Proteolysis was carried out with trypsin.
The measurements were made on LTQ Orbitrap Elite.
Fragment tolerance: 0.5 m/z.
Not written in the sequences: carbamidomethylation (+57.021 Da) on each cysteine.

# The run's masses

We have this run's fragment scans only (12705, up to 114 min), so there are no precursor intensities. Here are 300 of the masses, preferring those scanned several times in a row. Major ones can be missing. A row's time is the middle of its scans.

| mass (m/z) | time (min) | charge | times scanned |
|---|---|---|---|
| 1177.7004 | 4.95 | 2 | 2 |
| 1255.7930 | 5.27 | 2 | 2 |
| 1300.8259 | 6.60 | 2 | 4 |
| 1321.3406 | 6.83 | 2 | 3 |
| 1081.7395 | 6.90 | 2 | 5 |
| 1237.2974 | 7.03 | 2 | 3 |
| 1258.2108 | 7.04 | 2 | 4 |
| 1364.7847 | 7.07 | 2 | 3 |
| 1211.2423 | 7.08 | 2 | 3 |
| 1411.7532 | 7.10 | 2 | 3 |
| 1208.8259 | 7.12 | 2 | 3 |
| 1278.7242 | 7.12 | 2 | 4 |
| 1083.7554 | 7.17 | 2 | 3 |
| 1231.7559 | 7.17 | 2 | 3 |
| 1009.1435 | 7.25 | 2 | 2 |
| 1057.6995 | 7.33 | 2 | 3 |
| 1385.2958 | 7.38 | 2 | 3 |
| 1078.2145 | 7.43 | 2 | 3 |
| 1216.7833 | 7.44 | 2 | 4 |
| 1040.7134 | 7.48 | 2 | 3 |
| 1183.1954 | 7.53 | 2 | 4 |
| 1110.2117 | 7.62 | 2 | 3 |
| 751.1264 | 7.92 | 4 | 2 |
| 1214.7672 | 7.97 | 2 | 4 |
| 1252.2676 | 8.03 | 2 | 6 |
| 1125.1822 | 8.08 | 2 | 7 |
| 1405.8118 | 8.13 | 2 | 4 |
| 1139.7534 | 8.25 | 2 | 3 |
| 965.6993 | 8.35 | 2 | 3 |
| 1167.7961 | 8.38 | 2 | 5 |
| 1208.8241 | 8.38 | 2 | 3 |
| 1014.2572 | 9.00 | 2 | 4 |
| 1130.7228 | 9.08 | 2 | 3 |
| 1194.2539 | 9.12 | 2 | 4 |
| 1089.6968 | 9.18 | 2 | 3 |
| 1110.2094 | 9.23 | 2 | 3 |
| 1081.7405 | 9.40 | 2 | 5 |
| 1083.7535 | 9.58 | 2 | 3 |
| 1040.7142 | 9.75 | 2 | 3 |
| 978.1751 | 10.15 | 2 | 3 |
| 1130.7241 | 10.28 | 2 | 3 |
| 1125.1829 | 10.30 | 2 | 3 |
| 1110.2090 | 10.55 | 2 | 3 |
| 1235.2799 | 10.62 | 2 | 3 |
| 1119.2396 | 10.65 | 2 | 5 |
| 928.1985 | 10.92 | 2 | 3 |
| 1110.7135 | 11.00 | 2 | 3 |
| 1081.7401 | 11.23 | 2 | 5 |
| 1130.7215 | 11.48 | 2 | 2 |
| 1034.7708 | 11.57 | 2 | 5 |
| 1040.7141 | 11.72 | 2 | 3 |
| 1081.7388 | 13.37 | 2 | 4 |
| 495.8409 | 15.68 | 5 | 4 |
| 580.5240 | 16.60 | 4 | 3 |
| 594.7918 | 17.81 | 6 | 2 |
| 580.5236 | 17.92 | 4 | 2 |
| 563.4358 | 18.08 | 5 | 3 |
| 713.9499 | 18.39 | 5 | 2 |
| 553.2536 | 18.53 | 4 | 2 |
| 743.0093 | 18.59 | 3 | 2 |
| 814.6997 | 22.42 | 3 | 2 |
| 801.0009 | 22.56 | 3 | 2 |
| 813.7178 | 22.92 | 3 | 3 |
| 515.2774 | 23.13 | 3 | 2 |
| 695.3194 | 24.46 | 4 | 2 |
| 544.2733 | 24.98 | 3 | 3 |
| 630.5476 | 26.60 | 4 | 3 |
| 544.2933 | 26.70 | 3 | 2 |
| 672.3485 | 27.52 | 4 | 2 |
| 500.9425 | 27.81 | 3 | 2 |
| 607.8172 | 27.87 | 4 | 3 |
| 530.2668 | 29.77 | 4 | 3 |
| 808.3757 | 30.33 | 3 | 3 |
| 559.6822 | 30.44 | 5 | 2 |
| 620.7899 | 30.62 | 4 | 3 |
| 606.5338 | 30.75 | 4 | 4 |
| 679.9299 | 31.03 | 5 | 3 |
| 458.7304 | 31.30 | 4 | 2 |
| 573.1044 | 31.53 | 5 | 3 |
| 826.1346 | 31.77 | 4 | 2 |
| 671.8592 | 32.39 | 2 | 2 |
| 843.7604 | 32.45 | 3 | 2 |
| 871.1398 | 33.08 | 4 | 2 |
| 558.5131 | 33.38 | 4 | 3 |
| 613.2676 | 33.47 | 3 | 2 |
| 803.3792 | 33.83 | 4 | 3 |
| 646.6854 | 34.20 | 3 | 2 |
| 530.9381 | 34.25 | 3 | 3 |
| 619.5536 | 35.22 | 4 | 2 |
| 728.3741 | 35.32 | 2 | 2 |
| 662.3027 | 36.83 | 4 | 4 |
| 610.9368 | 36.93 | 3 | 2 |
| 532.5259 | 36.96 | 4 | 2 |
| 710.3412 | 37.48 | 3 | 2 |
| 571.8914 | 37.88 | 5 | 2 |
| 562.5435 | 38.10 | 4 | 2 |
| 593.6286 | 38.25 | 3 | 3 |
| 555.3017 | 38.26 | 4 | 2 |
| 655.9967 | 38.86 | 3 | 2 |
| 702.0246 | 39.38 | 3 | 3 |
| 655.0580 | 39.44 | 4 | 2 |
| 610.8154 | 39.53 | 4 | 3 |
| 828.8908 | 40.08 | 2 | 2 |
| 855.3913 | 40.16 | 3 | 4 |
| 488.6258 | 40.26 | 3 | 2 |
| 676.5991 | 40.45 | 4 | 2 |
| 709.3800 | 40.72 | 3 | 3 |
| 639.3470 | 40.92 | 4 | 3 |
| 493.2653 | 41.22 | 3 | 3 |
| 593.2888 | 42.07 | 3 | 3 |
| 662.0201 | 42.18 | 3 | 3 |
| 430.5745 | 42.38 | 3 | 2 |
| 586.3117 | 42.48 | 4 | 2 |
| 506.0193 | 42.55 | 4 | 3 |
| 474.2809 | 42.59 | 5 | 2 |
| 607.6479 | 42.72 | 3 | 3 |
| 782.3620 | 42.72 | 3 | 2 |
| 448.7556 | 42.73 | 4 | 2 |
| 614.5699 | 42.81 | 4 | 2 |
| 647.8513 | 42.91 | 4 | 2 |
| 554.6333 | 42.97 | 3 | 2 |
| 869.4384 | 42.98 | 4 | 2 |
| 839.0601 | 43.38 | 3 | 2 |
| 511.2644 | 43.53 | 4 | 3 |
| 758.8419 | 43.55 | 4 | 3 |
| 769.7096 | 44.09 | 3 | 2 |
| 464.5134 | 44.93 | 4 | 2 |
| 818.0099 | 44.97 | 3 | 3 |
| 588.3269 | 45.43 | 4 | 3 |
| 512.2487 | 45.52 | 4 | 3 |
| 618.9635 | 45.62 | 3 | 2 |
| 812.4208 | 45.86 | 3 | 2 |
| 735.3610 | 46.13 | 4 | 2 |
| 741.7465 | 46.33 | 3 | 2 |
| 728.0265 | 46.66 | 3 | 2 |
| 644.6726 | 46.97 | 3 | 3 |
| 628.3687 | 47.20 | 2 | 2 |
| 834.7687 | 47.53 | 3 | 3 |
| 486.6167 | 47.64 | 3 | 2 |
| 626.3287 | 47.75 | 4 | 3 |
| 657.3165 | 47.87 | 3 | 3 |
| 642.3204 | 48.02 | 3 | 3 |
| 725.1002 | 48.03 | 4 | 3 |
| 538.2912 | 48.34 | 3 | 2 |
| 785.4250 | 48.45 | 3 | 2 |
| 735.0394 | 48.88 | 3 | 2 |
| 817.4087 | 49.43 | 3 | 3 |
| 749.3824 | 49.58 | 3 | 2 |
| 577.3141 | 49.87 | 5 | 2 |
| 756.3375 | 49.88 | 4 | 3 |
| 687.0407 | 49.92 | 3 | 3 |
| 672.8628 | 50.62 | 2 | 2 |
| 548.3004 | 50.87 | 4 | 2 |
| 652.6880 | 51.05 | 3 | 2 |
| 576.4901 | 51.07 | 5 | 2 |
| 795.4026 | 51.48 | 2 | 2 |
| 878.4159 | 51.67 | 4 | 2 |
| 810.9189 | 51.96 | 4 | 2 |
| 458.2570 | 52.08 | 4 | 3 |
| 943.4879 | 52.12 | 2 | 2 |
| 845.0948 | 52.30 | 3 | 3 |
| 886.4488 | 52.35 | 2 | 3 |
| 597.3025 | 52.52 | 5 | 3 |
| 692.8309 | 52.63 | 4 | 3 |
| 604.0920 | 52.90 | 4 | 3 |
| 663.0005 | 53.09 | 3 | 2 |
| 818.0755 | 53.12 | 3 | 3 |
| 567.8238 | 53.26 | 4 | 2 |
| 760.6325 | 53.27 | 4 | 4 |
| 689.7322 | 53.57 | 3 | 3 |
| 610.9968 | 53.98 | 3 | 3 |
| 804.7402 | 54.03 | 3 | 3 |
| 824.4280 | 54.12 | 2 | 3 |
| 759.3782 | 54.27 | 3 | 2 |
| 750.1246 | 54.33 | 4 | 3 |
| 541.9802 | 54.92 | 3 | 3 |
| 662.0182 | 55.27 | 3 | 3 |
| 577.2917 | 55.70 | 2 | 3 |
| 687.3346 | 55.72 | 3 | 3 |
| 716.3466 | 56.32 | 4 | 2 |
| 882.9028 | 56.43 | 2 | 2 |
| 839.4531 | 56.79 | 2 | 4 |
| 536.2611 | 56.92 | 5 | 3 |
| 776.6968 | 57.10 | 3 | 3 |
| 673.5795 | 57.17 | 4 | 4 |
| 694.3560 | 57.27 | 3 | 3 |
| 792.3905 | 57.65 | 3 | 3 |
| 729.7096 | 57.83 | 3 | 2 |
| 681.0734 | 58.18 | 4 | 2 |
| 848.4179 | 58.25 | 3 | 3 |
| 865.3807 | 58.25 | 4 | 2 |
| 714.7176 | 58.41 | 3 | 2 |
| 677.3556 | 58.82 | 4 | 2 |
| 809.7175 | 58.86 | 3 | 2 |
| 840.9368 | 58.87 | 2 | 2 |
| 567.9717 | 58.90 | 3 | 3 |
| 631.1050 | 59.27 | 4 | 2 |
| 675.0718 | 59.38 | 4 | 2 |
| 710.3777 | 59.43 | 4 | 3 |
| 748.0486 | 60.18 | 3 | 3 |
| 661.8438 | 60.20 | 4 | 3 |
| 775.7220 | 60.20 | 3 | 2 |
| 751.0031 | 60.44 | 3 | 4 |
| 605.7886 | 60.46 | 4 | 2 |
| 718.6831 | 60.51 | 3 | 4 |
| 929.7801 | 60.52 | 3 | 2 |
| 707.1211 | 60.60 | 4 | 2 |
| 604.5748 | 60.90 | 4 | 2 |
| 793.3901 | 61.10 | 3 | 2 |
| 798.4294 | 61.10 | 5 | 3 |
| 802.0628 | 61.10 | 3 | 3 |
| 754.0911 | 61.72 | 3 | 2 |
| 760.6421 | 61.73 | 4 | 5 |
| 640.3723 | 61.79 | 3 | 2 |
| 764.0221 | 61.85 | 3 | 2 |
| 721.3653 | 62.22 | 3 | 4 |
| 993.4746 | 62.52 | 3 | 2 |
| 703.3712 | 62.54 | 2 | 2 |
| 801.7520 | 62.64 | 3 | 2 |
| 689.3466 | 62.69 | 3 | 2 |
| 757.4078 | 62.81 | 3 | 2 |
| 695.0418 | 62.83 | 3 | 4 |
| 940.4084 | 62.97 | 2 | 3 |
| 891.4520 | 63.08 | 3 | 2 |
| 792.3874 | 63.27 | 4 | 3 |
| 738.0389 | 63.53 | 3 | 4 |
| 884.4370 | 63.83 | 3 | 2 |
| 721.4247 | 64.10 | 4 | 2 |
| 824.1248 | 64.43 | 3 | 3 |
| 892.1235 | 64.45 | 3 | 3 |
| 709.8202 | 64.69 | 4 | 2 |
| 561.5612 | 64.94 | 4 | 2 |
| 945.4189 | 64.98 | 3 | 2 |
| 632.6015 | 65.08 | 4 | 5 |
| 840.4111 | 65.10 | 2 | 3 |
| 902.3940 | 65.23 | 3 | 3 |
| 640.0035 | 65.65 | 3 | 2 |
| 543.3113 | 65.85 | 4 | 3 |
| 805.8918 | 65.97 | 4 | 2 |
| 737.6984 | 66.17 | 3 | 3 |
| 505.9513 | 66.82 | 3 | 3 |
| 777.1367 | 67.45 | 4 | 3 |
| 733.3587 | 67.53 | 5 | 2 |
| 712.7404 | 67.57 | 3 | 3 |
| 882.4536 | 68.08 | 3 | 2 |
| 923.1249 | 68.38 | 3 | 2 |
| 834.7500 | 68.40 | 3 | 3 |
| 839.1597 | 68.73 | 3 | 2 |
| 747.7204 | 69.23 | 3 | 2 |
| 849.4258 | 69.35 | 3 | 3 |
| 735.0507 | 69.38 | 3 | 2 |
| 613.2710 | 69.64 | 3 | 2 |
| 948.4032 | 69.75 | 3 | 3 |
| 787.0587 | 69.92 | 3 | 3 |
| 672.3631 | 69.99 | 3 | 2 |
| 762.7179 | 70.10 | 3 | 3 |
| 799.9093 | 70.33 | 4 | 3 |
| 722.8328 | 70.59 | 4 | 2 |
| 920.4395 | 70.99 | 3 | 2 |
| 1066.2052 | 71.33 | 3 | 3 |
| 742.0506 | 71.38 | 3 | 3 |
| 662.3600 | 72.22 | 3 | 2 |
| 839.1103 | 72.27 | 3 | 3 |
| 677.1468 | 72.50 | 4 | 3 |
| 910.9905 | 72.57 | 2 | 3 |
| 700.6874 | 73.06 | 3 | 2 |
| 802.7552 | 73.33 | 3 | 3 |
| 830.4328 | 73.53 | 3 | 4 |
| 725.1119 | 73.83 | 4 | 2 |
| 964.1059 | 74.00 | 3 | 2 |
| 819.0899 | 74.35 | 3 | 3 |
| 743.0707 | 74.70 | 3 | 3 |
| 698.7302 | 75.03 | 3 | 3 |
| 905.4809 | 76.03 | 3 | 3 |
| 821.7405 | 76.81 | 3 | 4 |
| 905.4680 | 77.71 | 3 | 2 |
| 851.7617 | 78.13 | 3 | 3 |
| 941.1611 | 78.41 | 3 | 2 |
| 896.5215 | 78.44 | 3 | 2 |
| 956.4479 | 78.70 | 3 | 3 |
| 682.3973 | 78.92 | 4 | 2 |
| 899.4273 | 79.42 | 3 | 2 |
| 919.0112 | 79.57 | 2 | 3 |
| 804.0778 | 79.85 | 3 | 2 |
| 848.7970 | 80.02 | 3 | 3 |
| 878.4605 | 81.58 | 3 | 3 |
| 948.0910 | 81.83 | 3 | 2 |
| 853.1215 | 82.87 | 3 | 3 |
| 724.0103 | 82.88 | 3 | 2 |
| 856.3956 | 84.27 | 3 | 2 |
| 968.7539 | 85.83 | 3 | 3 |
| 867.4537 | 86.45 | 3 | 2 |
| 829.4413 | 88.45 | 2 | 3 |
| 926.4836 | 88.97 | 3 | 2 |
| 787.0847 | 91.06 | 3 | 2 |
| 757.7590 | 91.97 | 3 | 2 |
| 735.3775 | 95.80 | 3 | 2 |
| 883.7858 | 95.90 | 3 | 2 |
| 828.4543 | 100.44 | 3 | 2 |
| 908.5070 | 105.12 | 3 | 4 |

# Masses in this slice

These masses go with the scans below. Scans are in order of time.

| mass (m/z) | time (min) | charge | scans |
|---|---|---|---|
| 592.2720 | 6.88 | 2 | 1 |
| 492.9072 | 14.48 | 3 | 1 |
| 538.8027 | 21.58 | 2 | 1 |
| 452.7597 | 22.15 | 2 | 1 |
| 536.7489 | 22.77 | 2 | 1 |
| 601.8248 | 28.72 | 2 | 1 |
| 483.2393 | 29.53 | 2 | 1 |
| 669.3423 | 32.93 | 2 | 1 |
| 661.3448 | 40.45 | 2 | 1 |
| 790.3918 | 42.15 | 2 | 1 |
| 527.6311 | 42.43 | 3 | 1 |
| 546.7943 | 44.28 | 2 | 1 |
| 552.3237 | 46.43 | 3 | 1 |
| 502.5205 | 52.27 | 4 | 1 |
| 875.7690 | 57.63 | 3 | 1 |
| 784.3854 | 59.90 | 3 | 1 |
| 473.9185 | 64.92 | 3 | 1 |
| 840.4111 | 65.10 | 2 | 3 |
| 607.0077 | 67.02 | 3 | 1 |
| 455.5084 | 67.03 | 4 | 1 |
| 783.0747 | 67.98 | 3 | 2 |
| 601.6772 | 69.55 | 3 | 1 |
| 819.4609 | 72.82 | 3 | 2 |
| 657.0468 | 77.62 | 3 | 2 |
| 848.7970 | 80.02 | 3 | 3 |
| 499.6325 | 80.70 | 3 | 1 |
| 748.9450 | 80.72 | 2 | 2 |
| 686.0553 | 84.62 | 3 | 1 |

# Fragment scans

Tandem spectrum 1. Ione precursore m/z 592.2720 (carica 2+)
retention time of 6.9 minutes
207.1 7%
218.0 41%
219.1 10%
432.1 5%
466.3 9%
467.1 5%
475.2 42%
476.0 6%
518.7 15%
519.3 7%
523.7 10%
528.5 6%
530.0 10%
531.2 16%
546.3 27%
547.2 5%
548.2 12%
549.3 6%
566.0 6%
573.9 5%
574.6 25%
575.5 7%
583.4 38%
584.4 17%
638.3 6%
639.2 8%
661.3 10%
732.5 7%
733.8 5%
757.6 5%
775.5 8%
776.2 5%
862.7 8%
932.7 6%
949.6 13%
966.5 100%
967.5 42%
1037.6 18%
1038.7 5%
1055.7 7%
Best match: FSSSNDGRDAK, 0.99
Annotated peaks: 207.1 = a2, 218.0 = y2, 466.3 = y9-H2O++, 475.2 = y9++, 518.7 = y10++, 528.5 = y5-H2O, 546.3 = y5, 547.2 = y5 isotope, 583.4 = prec-H2O++, 638.3 = b6, 661.3 = y6, 757.6 = y7-H2O, 775.5 = y7, 862.7 = y8, 949.6 = y9, 966.5 = b9, 967.5 = b9 isotope, 1037.6 = b10, 1038.7 = b10 isotope

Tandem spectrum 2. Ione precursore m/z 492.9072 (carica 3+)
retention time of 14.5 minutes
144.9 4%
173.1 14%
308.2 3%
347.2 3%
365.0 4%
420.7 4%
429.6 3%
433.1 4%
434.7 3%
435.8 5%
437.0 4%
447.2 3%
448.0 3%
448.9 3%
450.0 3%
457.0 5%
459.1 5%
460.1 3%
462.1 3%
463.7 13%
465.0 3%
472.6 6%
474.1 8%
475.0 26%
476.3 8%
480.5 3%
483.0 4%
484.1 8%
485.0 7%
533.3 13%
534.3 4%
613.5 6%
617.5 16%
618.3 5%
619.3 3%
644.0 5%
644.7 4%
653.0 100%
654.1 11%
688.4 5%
Best match: TAASNRDDLGETAR, 0.90
Annotated peaks: 173.1 = b2, 347.2 = y3, 463.7 = b9-H2O++, 476.3 = y4, 533.3 = y5, 534.3 = y5 isotope, 617.5 = y11++, 653.0 = y12++

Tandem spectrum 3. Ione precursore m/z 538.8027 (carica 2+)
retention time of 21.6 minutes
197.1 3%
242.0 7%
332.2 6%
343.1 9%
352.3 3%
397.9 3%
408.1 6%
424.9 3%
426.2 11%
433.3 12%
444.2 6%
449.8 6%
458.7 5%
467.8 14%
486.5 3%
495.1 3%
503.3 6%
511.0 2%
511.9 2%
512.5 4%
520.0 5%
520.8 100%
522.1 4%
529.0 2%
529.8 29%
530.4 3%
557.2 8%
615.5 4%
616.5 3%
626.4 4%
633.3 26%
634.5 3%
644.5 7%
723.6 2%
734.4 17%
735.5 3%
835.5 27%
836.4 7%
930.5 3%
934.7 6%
Best match: AAVTTISTNAK, 0.99
Annotated peaks: 242.0 = b3, 332.2 = y3, 343.1 = b4, 426.2 = b5-H2O, 433.3 = y4, 444.2 = b5, 467.8 = y9++, 520.8 = y5, 529.8 = prec-H2O++, 557.2 = b6, 615.5 = y6-H2O, 626.4 = b7-H2O, 633.3 = y6, 644.5 = b7, 734.4 = y7, 735.5 = y7 isotope, 835.5 = y8, 836.4 = y8 isotope, 930.5 = b10, 934.7 = y9

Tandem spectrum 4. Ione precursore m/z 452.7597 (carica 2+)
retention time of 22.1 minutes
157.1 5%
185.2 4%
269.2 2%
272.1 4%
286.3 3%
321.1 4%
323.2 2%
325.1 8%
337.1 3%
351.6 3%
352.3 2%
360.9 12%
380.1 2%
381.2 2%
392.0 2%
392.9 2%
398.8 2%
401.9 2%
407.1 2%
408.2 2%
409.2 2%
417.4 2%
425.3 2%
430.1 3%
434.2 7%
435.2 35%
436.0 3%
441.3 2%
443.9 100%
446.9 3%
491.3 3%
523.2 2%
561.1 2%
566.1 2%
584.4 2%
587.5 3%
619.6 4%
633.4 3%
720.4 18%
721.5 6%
Best match: ALTQGLSSK, 0.99
Annotated peaks: 157.1 = a2, 185.2 = b2, 286.3 = b3, 321.1 = y3, 360.9 = y7++, 434.2 = y4, 443.9 = prec-H2O++, 491.3 = y5, 584.4 = b6, 720.4 = y7, 721.5 = y7 isotope

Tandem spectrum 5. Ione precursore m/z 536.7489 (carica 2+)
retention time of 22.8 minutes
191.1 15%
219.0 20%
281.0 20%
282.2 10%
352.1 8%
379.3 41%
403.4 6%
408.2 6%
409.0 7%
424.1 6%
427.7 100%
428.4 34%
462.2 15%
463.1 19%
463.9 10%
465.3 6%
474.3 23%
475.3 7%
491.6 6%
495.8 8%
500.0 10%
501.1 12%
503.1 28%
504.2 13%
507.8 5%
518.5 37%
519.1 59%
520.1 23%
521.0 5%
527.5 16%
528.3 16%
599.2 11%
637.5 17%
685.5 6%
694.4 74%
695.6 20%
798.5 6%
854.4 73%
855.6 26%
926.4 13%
Best match: FACGYAQGAK, 0.99
Annotated peaks: 191.1 = a2, 219.0 = b2, 379.3 = b3, 403.4 = y4, 408.2 = a4, 427.7 = y8++, 474.3 = y5, 475.3 = y5 isotope, 599.2 = b5, 637.5 = y6, 694.4 = y7, 798.5 = b7, 854.4 = y8, 855.6 = y8 isotope, 926.4 = b9

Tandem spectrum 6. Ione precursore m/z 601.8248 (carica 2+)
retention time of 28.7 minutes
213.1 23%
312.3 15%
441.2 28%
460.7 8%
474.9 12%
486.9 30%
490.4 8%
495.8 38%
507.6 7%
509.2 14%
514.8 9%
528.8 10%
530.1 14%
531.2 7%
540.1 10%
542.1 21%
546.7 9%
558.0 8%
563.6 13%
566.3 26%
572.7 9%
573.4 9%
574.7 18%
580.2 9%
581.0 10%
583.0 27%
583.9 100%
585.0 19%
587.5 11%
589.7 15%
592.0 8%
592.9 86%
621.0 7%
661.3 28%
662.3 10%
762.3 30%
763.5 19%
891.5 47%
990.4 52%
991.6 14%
Best match: LVVETGNSVER, 0.99
Annotated peaks: 213.1 = b2, 312.3 = b3, 441.2 = b4, 495.8 = y9++, 542.1 = b5, 592.9 = prec-H2O++, 661.3 = y6, 662.3 = y6 isotope, 762.3 = y7, 763.5 = y7 isotope, 891.5 = y8, 990.4 = y9

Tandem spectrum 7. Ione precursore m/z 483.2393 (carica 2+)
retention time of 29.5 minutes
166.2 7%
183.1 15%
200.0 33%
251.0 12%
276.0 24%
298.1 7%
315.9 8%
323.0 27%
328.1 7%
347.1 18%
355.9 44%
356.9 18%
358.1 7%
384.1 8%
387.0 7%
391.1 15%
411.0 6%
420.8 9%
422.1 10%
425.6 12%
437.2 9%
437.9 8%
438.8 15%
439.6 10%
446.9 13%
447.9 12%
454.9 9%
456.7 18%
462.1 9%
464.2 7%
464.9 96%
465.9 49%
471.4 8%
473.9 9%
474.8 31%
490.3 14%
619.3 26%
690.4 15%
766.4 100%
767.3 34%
Best match: AQFEVDTR, 0.99
Annotated peaks: 183.1 = b2-NH3, 200.0 = b2, 276.0 = y2, 347.1 = b3, 391.1 = y3, 438.8 = y7-H2O++, 490.3 = y4, 619.3 = y5, 690.4 = b6, 766.4 = y6, 767.3 = y6 isotope

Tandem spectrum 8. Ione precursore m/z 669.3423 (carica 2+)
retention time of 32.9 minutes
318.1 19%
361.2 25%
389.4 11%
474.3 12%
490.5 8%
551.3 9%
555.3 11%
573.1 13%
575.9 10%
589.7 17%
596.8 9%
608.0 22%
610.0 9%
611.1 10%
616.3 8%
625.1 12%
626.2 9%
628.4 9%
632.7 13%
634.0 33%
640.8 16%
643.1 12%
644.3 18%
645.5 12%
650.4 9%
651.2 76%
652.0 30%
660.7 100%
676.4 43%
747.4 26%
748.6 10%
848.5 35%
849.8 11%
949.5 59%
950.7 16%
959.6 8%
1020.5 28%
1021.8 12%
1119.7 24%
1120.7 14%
Best match: AM[Oxidation]VATTASDISVR, 0.99
Annotated peaks: 318.1 = b3, 361.2 = y3, 474.3 = y4, 634.0 = y12++, 644.3 = b7-H2O, 660.7 = prec-H2O++, 676.4 = y6, 747.4 = y7, 748.6 = y7 isotope, 848.5 = y8, 949.5 = y9, 950.7 = y9 isotope, 1020.5 = y10, 1119.7 = y11, 1120.7 = y11 isotope

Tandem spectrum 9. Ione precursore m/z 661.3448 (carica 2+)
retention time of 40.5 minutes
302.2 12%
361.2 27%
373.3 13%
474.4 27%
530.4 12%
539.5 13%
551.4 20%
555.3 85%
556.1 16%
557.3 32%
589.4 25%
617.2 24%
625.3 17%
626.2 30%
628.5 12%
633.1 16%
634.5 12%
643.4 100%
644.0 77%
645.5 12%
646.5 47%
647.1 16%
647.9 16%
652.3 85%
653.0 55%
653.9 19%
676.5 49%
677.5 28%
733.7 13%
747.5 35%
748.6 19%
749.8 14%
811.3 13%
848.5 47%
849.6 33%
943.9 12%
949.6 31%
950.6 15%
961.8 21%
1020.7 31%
Relative to scan 8, this peptide measures about 16.00 Da lighter. The peaks in common include that scan's y3, y6, y7, y9 and y10. Moved by the same mass, divided by the ion's charge: that scan's b3 to 302.2, y12++ to 626.2.
Best match: AMVATTASDISVR, 0.99
Annotated peaks: 302.2 = b3, 361.2 = y3, 373.3 = b4, 474.4 = y4 or b5, 557.3 = b6-H2O, 589.4 = y5, 626.2 = y12++, 628.5 = b7-H2O, 646.5 = b7, 652.3 = prec-H2O++, 676.5 = y6, 677.5 = y6 isotope, 747.5 = y7, 748.6 = y7 isotope, 848.5 = y8 or b9, 949.6 = y9, 950.6 = y9 isotope, 1020.7 = y10

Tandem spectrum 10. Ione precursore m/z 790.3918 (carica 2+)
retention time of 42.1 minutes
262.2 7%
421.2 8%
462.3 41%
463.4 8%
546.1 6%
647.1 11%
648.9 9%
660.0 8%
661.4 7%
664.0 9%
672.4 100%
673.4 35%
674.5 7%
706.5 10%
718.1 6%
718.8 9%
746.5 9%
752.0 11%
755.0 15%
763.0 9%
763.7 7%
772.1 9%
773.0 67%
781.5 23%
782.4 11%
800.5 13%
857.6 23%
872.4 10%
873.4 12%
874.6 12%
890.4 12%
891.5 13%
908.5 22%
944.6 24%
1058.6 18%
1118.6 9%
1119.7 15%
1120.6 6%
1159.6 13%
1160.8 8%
Best match: FDGTTNSGQPLSLSR, 0.99
Annotated peaks: 262.2 = y2, 421.2 = b4, 462.3 = y4, 463.4 = y4 isotope, 672.4 = y6, 673.4 = y6 isotope, 781.5 = prec-H2O++, 800.5 = y7, 857.6 = y8, 890.4 = b9-H2O, 908.5 = b9, 944.6 = y9, 1058.6 = y10, 1118.6 = b11, 1159.6 = y11, 1160.8 = y11 isotope

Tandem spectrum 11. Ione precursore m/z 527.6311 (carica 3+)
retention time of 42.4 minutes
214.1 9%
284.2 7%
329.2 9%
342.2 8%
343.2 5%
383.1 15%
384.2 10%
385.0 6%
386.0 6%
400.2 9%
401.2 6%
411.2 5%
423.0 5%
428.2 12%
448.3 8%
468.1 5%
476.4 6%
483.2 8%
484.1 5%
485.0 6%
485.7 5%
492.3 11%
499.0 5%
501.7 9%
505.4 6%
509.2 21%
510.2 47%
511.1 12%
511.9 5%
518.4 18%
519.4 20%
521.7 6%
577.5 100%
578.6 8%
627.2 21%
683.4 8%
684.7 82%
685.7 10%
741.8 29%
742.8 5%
Best match: VNDVPVLVEPSTRR, 0.90
Annotated peaks: 214.1 = b2, 329.2 = b3, 400.2 = a4, 411.2 = b4-NH3, 423.0 = y7++, 428.2 = b4, 519.4 = y4, 577.5 = y10++, 627.2 = y11++, 684.7 = y12++, 741.8 = y13++

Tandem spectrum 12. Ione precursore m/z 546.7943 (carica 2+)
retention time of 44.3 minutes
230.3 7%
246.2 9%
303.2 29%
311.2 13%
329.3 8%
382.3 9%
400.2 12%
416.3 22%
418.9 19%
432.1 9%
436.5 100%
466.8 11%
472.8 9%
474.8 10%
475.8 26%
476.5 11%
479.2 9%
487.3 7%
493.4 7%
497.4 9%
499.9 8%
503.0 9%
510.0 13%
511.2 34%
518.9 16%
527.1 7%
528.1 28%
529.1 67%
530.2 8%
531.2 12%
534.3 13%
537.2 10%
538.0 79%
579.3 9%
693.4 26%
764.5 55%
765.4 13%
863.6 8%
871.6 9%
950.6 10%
Best match: AASVANYLGAR, 0.99
Annotated peaks: 230.3 = b3, 246.2 = y2, 303.2 = y3, 311.2 = b4-H2O, 329.3 = b4, 382.3 = b5-H2O, 400.2 = b5, 416.3 = y4, 475.8 = y9++, 497.4 = b6-NH3, 511.2 = y10++, 538.0 = prec-H2O++, 579.3 = y5, 693.4 = y6, 764.5 = y7, 765.4 = y7 isotope, 863.6 = y8, 950.6 = y9

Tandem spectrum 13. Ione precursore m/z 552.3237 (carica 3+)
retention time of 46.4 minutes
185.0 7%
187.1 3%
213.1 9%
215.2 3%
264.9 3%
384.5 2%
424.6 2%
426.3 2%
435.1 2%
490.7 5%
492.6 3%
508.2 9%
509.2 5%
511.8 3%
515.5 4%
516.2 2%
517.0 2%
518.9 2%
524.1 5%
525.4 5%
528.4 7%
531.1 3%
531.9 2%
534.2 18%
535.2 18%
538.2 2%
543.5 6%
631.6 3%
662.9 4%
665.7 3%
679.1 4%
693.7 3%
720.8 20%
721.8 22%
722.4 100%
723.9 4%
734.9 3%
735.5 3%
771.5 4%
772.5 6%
Best match: IVGGAVPKEYIPGVQK, 0.98
Annotated peaks: 213.1 = b2, 426.3 = b9++, 508.2 = b10++, 528.4 = y5, 721.8 = y14++, 771.5 = y15++

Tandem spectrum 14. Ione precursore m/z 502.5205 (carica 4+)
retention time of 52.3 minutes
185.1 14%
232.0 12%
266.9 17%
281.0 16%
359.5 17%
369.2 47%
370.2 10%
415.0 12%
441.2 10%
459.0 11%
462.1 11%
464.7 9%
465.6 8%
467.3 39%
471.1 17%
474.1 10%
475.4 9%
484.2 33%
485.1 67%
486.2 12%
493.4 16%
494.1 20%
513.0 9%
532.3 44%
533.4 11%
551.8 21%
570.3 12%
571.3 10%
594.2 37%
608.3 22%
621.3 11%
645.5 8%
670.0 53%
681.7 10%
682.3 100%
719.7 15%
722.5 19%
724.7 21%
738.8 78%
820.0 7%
Best match: AGVKDVVFDRGAFIYHGR, 0.99
Annotated peaks: 185.1 = y3++, 232.0 = y2, 369.2 = y3, 370.2 = y3 isotope, 471.1 = b5, 532.3 = y4, 533.4 = y4 isotope, 570.3 = b6, 594.2 = y15+++, 608.3 = b12++, 670.0 = y11++, 682.3 = b13++, 738.8 = b14++, 820.0 = b15++

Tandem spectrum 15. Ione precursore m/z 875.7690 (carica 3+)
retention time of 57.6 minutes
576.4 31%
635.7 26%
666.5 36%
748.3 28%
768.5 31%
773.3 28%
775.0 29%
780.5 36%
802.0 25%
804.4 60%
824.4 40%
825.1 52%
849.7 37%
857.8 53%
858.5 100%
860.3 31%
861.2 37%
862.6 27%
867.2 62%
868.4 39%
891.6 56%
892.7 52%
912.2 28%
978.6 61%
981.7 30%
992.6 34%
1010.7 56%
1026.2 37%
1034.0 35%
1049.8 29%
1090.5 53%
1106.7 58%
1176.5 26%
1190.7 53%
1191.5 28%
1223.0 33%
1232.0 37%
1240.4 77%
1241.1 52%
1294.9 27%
Best match: VAEELTFGKENITSGASSDIEQATK, 0.90
Annotated peaks: 576.4 = y5, 666.5 = b12++, 804.4 = y7, 824.4 = b16++, 891.6 = y8, 978.6 = y9, 1049.8 = y10, 1090.5 = b21++, 1106.7 = y11, 1240.4 = b24++, 1294.9 = y13

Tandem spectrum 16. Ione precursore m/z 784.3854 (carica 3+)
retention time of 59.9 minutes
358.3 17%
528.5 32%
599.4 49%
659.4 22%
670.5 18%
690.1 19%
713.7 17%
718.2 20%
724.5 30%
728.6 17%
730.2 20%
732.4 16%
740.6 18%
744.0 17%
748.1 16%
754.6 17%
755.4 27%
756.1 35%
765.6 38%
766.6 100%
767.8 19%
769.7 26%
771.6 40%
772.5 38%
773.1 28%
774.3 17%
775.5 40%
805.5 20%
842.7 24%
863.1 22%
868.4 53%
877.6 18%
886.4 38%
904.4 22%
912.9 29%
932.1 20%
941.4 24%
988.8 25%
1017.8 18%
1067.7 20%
Best match: SLDDTDASVINTNYATAAGLNPK, 0.90
Annotated peaks: 358.3 = y3, 528.5 = y5, 599.4 = y6, 670.5 = y7, 718.2 = b7, 724.5 = y14++, 755.4 = b14++, 771.6 = y8, 805.5 = b8, 842.7 = y9, 904.4 = b9, 912.9 = b18++, 932.1 = b19-H2O++

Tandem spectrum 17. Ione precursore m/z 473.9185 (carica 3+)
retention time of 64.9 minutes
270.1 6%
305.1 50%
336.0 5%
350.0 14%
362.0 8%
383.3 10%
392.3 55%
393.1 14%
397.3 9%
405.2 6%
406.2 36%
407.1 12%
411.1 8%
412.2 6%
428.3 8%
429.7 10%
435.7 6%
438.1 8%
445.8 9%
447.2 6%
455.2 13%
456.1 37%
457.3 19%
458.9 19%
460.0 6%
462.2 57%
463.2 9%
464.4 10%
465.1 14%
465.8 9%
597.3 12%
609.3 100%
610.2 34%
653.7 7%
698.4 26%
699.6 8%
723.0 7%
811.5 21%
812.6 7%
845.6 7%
Best match: IIREWLFGRDD, 0.99
Annotated peaks: 305.1 = y5++, 350.0 = b5++, 362.0 = y6++, 383.3 = b3, 397.3 = b6-H2O++, 405.2 = y3, 406.2 = b6++, 429.7 = b10+++, 445.8 = y7-H2O++, 455.2 = y7++, 462.2 = y4, 463.2 = y4 isotope, 597.3 = y9++, 609.3 = y5, 610.2 = y5 isotope, 653.7 = y10++, 698.4 = b5, 699.6 = b5 isotope, 811.5 = b6, 812.6 = b6 isotope

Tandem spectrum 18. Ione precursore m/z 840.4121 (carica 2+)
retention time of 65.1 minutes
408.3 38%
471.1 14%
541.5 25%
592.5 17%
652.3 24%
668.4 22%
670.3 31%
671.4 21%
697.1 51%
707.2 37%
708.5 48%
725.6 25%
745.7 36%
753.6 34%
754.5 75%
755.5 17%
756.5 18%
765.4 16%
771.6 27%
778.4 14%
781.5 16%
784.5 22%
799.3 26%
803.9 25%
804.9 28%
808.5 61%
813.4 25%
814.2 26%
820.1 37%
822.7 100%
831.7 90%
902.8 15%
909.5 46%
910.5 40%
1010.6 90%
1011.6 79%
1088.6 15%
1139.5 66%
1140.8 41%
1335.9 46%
Best match: TADGPVETTTDALFGGK, 0.99
Annotated peaks: 408.3 = y4, 541.5 = b6, 592.5 = y6, 652.3 = b7-H2O, 668.4 = y13++, 670.3 = b7, 697.1 = y14++, 707.2 = y7, 754.5 = y15++, 771.6 = b8, 808.5 = y8, 831.7 = prec-H2O++, 909.5 = y9, 1010.6 = y10, 1088.6 = b11, 1139.5 = y11, 1335.9 = y13

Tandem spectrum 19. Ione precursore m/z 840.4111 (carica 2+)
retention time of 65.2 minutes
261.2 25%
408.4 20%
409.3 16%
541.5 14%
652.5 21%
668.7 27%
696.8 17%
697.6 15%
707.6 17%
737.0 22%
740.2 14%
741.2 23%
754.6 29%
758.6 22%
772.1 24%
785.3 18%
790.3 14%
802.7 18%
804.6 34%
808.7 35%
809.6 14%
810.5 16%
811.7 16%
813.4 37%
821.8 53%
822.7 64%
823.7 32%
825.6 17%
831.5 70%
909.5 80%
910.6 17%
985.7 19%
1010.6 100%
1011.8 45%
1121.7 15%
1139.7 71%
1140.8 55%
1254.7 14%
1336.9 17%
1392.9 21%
The same precursor as scan 18 and at about the same time. Shared peaks include that scan's y4, y7, y8, y9, y10, y11, y13++ and y15++.
Best match: TADGPVETTTDALFGGK, 0.99
Annotated peaks: 261.2 = y3, 408.4 = y4, 541.5 = b6, 652.5 = b7-H2O, 668.7 = y13++, 707.6 = y7, 754.6 = y15++, 790.3 = y16++, 808.7 = y8, 809.6 = y8 isotope, 831.5 = prec-H2O++, 909.5 = y9, 910.6 = y9 isotope, 1010.6 = y10, 1011.8 = y10 isotope, 1121.7 = y11-H2O, 1139.7 = y11, 1140.8 = y11 isotope, 1254.7 = b13-H2O, 1392.9 = y14

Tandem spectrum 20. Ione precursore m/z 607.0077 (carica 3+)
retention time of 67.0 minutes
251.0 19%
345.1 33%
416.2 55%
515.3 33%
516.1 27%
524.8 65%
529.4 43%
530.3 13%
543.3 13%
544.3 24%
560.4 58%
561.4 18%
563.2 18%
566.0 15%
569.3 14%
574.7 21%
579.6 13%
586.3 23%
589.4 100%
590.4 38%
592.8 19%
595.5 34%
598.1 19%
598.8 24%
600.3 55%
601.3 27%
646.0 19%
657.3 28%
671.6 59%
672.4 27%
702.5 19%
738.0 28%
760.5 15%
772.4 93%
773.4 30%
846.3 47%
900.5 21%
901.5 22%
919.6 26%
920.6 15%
Best match: KGDTALADKFTAAIAGIR, 0.99
Annotated peaks: 345.1 = y3, 416.2 = y4, 515.3 = b10-H2O++ or y10-H2O++, 524.8 = y10++ or b10++, 529.4 = y5, 530.3 = y5 isotope, 566.0 = b11-H2O++, 569.3 = b6-NH3, 574.7 = b11++, 586.3 = b6, 600.3 = y6, 601.3 = y6 isotope, 646.0 = b13++, 657.3 = b7, 671.6 = y7, 672.4 = y7 isotope, 702.5 = b14++, 738.0 = b15++, 772.4 = y8 or b8, 846.3 = y17++, 900.5 = b9, 919.6 = y9, 920.6 = y9 isotope

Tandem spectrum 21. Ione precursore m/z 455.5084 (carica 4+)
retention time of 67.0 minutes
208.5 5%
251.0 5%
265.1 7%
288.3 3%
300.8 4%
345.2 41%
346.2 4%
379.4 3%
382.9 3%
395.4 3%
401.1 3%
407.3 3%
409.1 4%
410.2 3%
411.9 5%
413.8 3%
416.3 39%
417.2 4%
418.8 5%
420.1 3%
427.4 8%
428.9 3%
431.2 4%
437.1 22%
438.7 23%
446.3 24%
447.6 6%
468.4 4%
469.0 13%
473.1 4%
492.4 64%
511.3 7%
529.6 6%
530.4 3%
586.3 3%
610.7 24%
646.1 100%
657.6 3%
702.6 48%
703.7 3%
The same neutral mass as scan 20, in a different charge state and at about the same time. Shared peaks include scan 20's b6, b13++, b14++, y3 and y4.
Best match: KGDTALADKFTAAIAGIR, 0.99
Annotated peaks: 345.2 = y3, 416.3 = y4, 417.2 = y4 isotope, 469.0 = b14+++, 473.1 = b5, 492.4 = b15+++, 586.3 = b6, 610.7 = b12++, 646.1 = b13++, 702.6 = b14++

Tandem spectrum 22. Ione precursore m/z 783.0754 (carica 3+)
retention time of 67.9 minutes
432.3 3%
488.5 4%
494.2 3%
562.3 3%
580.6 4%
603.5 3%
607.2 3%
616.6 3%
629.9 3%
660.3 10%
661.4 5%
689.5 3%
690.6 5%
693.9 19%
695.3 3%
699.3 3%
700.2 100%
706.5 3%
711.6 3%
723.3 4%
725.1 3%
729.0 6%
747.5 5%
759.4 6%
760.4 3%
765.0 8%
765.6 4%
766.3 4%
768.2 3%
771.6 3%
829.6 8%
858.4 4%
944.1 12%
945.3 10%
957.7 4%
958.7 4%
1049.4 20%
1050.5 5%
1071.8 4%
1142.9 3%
Best match: YSPLTQVNVDNVSQLKEAWR, 0.80; none of these, 0.20
Annotated peaks: 432.3 = y3, 562.3 = b5, 689.5 = y5, 693.9 = y18-H2O+++, 700.2 = y18+++ or b13-H2O++, 829.6 = y14++, 944.1 = y16++, 958.7 = b17++, 1049.4 = y18++

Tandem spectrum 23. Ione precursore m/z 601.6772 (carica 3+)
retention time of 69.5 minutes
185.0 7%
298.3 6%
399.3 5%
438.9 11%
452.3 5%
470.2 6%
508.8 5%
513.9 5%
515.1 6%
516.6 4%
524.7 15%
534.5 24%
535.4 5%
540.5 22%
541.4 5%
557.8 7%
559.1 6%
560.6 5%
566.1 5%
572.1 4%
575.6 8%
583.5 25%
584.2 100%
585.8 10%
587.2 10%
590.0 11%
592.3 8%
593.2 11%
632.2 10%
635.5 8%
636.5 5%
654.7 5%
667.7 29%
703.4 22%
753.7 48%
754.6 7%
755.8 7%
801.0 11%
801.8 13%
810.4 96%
Best match: ALLTAALTGDLKNAQFR, 0.99
Annotated peaks: 298.3 = b3, 399.3 = b4, 438.9 = y7++, 452.3 = b5-H2O, 470.2 = b5, 524.7 = y9++, 540.5 = y15+++, 575.6 = y10++, 632.2 = y11++, 635.5 = y5, 654.7 = b7, 667.7 = y12++, 753.7 = y14++, 801.0 = y15-H2O++, 810.4 = y15++

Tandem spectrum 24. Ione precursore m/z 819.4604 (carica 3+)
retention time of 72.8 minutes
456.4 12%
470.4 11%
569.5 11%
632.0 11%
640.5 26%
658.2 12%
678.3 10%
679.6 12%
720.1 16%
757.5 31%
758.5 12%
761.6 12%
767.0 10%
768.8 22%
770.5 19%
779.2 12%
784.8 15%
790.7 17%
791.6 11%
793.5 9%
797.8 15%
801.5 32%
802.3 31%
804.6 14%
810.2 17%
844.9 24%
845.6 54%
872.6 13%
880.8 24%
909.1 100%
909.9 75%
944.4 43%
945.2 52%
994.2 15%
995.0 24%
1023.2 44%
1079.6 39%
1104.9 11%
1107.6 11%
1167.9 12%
Best match: SVIIGVAGAGQEISTRPFQLVTGR, 0.90
Annotated peaks: 470.4 = b5, 569.5 = b6, 640.5 = b7, 757.5 = y22+++, 761.6 = b16-H2O++, 770.5 = b16++, 790.7 = y23+++, 810.2 = b17-H2O++, 844.9 = y15++, 880.8 = y16++, 909.1 = y17++, 944.4 = y18++, 994.2 = y19++

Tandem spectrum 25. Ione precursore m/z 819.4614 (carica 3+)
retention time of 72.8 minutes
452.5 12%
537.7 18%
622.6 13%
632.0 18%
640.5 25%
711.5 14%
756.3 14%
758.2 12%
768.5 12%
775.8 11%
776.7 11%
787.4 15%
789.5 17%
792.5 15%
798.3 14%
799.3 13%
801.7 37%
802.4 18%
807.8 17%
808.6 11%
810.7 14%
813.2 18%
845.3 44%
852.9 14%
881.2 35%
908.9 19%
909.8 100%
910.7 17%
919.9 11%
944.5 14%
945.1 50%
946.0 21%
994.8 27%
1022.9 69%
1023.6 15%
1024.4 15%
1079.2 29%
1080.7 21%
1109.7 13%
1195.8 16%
Same precursor as scan 24 and at about the same time. The peaks in common include scan 24's b7, y15++, y17++ and y18++.
Best match: SVIIGVAGAGQEISTRPFQLVTGR, 0.90
Annotated peaks: 640.5 = b7, 768.5 = b9, 845.3 = y15++, 908.9 = y17++, 944.5 = y18++, 1022.9 = y20++, 1079.2 = y21++, 1195.8 = b13

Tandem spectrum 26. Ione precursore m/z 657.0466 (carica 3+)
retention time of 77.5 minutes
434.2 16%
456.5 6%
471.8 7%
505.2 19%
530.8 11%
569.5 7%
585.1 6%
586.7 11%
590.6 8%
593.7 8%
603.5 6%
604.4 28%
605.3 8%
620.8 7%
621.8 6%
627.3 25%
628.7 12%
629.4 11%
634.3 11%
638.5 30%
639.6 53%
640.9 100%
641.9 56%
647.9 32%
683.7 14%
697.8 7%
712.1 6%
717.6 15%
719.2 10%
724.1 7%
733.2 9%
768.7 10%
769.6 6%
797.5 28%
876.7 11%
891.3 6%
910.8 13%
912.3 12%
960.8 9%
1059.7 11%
Best match: LKAEELIIVDQLVASEAK, 0.99
Annotated peaks: 434.2 = y4, 505.2 = y5, 604.4 = y6, 605.3 = y6 isotope, 627.3 = b11++, 683.7 = b12++, 717.6 = y7, 724.1 = b13-H2O++, 733.2 = b13++, 768.7 = b14++, 797.5 = b7, 876.7 = b16++, 910.8 = b8, 912.3 = b17++, 960.8 = y9, 1059.7 = y10

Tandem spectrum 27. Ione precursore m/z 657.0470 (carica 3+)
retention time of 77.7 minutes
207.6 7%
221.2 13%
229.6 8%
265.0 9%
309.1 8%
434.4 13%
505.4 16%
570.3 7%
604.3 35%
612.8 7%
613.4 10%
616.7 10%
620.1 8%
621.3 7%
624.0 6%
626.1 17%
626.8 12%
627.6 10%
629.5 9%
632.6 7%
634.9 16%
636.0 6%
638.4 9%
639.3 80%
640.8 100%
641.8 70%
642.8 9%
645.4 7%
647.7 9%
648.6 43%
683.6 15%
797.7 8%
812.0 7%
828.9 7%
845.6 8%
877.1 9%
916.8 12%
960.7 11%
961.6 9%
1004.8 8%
The same precursor as scan 26 and at about the same time. The peaks in common include scan 26's b7, b11++, b12++, y4, y5, y6 and y9.
Best match: LKAEELIIVDQLVASEAK, 0.99
Annotated peaks: 434.4 = y4, 505.4 = y5, 604.3 = y6, 626.8 = b11++, 683.6 = b12++, 797.7 = b7, 812.0 = b15++, 845.6 = y8, 960.7 = y9, 961.6 = y9 isotope

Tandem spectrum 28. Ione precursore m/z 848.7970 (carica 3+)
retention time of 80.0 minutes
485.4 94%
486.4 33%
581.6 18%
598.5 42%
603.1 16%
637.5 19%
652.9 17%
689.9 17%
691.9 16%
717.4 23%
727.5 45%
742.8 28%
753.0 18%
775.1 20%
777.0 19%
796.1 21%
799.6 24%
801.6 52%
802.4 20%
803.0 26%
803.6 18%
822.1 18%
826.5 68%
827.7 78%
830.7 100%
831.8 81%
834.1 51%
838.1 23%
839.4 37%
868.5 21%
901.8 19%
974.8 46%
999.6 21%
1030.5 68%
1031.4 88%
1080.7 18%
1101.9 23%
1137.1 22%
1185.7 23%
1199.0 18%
Best match: VAAEFPDTKFVIVDSVVELPNVR, 0.90
Annotated peaks: 485.4 = y4, 486.4 = y4 isotope, 598.5 = y5, 727.5 = y6, 801.6 = b15-H2O++, 826.5 = y7, 1030.5 = b19++, 1185.7 = b22++

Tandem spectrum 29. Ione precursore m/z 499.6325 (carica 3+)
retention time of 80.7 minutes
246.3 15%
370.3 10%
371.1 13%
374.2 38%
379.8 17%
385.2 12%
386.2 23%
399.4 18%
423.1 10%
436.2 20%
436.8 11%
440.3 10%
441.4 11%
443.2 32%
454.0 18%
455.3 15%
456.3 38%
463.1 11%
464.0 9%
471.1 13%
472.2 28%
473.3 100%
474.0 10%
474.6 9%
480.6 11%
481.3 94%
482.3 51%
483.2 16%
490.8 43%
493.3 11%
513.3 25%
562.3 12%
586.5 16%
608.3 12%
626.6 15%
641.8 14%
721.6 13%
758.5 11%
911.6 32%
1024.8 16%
Best match: LTVAAGLLGDIVQAR, 0.99
Annotated peaks: 246.3 = y2, 370.3 = b8++, 374.2 = y3, 379.8 = y7++, 385.2 = b4, 455.3 = y4-H2O, 456.3 = b5 or b10++, 473.3 = y4, 513.3 = b6 or b11++, 562.3 = b12++, 586.5 = y5, 626.6 = b13++ or b7, 641.8 = y13++, 721.6 = b8-H2O, 758.5 = y7, 911.6 = b10, 1024.8 = b11

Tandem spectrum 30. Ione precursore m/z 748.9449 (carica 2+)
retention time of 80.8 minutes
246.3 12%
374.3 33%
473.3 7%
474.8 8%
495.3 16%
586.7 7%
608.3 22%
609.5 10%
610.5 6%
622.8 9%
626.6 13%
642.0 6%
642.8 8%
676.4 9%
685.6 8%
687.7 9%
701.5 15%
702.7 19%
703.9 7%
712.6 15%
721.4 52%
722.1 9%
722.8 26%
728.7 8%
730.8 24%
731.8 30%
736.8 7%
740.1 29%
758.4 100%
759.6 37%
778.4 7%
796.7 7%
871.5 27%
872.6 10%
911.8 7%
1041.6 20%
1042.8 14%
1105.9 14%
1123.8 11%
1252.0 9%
The same neutral mass as scan 29, in a different charge state and at about the same time. Recurring here: scan 29's b10, y2, y3, y4, y5, y7 and y13++.
Best match: LTVAAGLLGDIVQAR, 0.99
Annotated peaks: 246.3 = y2, 374.3 = y3, 473.3 = y4, 495.3 = b6-H2O, 586.7 = y5, 608.3 = b7-H2O, 626.6 = b7, 642.0 = y13++, 701.5 = y6, 721.4 = b8-H2O, 740.1 = prec-H2O++, 758.4 = y7, 778.4 = b9-H2O, 796.7 = b9, 871.5 = y8, 872.6 = y8 isotope, 911.8 = b10, 1041.6 = y10, 1105.9 = b12-H2O, 1123.8 = b12, 1252.0 = b13

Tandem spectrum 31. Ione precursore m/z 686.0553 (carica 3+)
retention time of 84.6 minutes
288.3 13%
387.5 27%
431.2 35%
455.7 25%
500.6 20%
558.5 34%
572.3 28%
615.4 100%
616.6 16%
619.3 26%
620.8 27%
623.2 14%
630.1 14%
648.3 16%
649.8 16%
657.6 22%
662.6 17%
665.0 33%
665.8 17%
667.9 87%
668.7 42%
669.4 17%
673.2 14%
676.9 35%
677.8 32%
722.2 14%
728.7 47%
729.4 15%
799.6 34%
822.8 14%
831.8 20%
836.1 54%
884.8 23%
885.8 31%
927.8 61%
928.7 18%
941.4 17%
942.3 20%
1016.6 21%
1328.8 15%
Best match: IAPIYEGTNGIQAIDLVLR, 0.99
Annotated peaks: 288.3 = y2, 387.5 = y3, 500.6 = y4, 558.5 = b5, 615.4 = y5, 620.8 = b12-H2O++, 665.0 = b13++, 728.7 = y6, 799.6 = y7, 822.8 = y15-H2O++, 831.8 = y15++, 927.8 = y8, 928.7 = y8 isotope, 1016.6 = b10, 1328.8 = b13

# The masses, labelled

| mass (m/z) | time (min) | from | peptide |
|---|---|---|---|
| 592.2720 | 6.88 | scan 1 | FSSSNDGRDAK |
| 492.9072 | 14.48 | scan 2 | TAASNRDDLGETAR |
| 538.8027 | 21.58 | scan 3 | AAVTTISTNAK |
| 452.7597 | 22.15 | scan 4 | ALTQGLSSK |
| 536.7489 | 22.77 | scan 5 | FACGYAQGAK |
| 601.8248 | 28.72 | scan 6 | LVVETGNSVER |
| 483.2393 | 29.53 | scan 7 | AQFEVDTR |
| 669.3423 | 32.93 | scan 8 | AM[Oxidation]VATTASDISVR |
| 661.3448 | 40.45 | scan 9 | AMVATTASDISVR |
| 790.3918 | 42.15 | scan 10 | FDGTTNSGQPLSLSR |
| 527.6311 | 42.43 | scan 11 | VNDVPVLVEPSTRR |
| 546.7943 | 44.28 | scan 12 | AASVANYLGAR |
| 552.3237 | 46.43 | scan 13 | IVGGAVPKEYIPGVQK |
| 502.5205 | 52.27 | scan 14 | AGVKDVVFDRGAFIYHGR |
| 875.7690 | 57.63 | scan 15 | VAEELTFGKENITSGASSDIEQATK |
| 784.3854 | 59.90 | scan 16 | SLDDTDASVINTNYATAAGLNPK |
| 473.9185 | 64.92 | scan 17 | IIREWLFGRDD |
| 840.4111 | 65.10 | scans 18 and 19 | TADGPVETTTDALFGGK |
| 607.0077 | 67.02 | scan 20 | KGDTALADKFTAAIAGIR |
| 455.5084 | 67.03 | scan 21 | KGDTALADKFTAAIAGIR |
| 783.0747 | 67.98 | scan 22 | YSPLTQVNVDNVSQLKEAWR (uncertain) |
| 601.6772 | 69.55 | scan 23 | ALLTAALTGDLKNAQFR |
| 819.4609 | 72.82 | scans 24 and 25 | SVIIGVAGAGQEISTRPFQLVTGR |
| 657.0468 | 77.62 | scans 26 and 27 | LKAEELIIVDQLVASEAK |
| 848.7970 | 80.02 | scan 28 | VAAEFPDTKFVIVDSVVELPNVR |
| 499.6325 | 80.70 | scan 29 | LTVAAGLLGDIVQAR |
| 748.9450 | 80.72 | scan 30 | LTVAAGLLGDIVQAR |
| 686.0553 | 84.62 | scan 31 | IAPIYEGTNGIQAIDLVLR |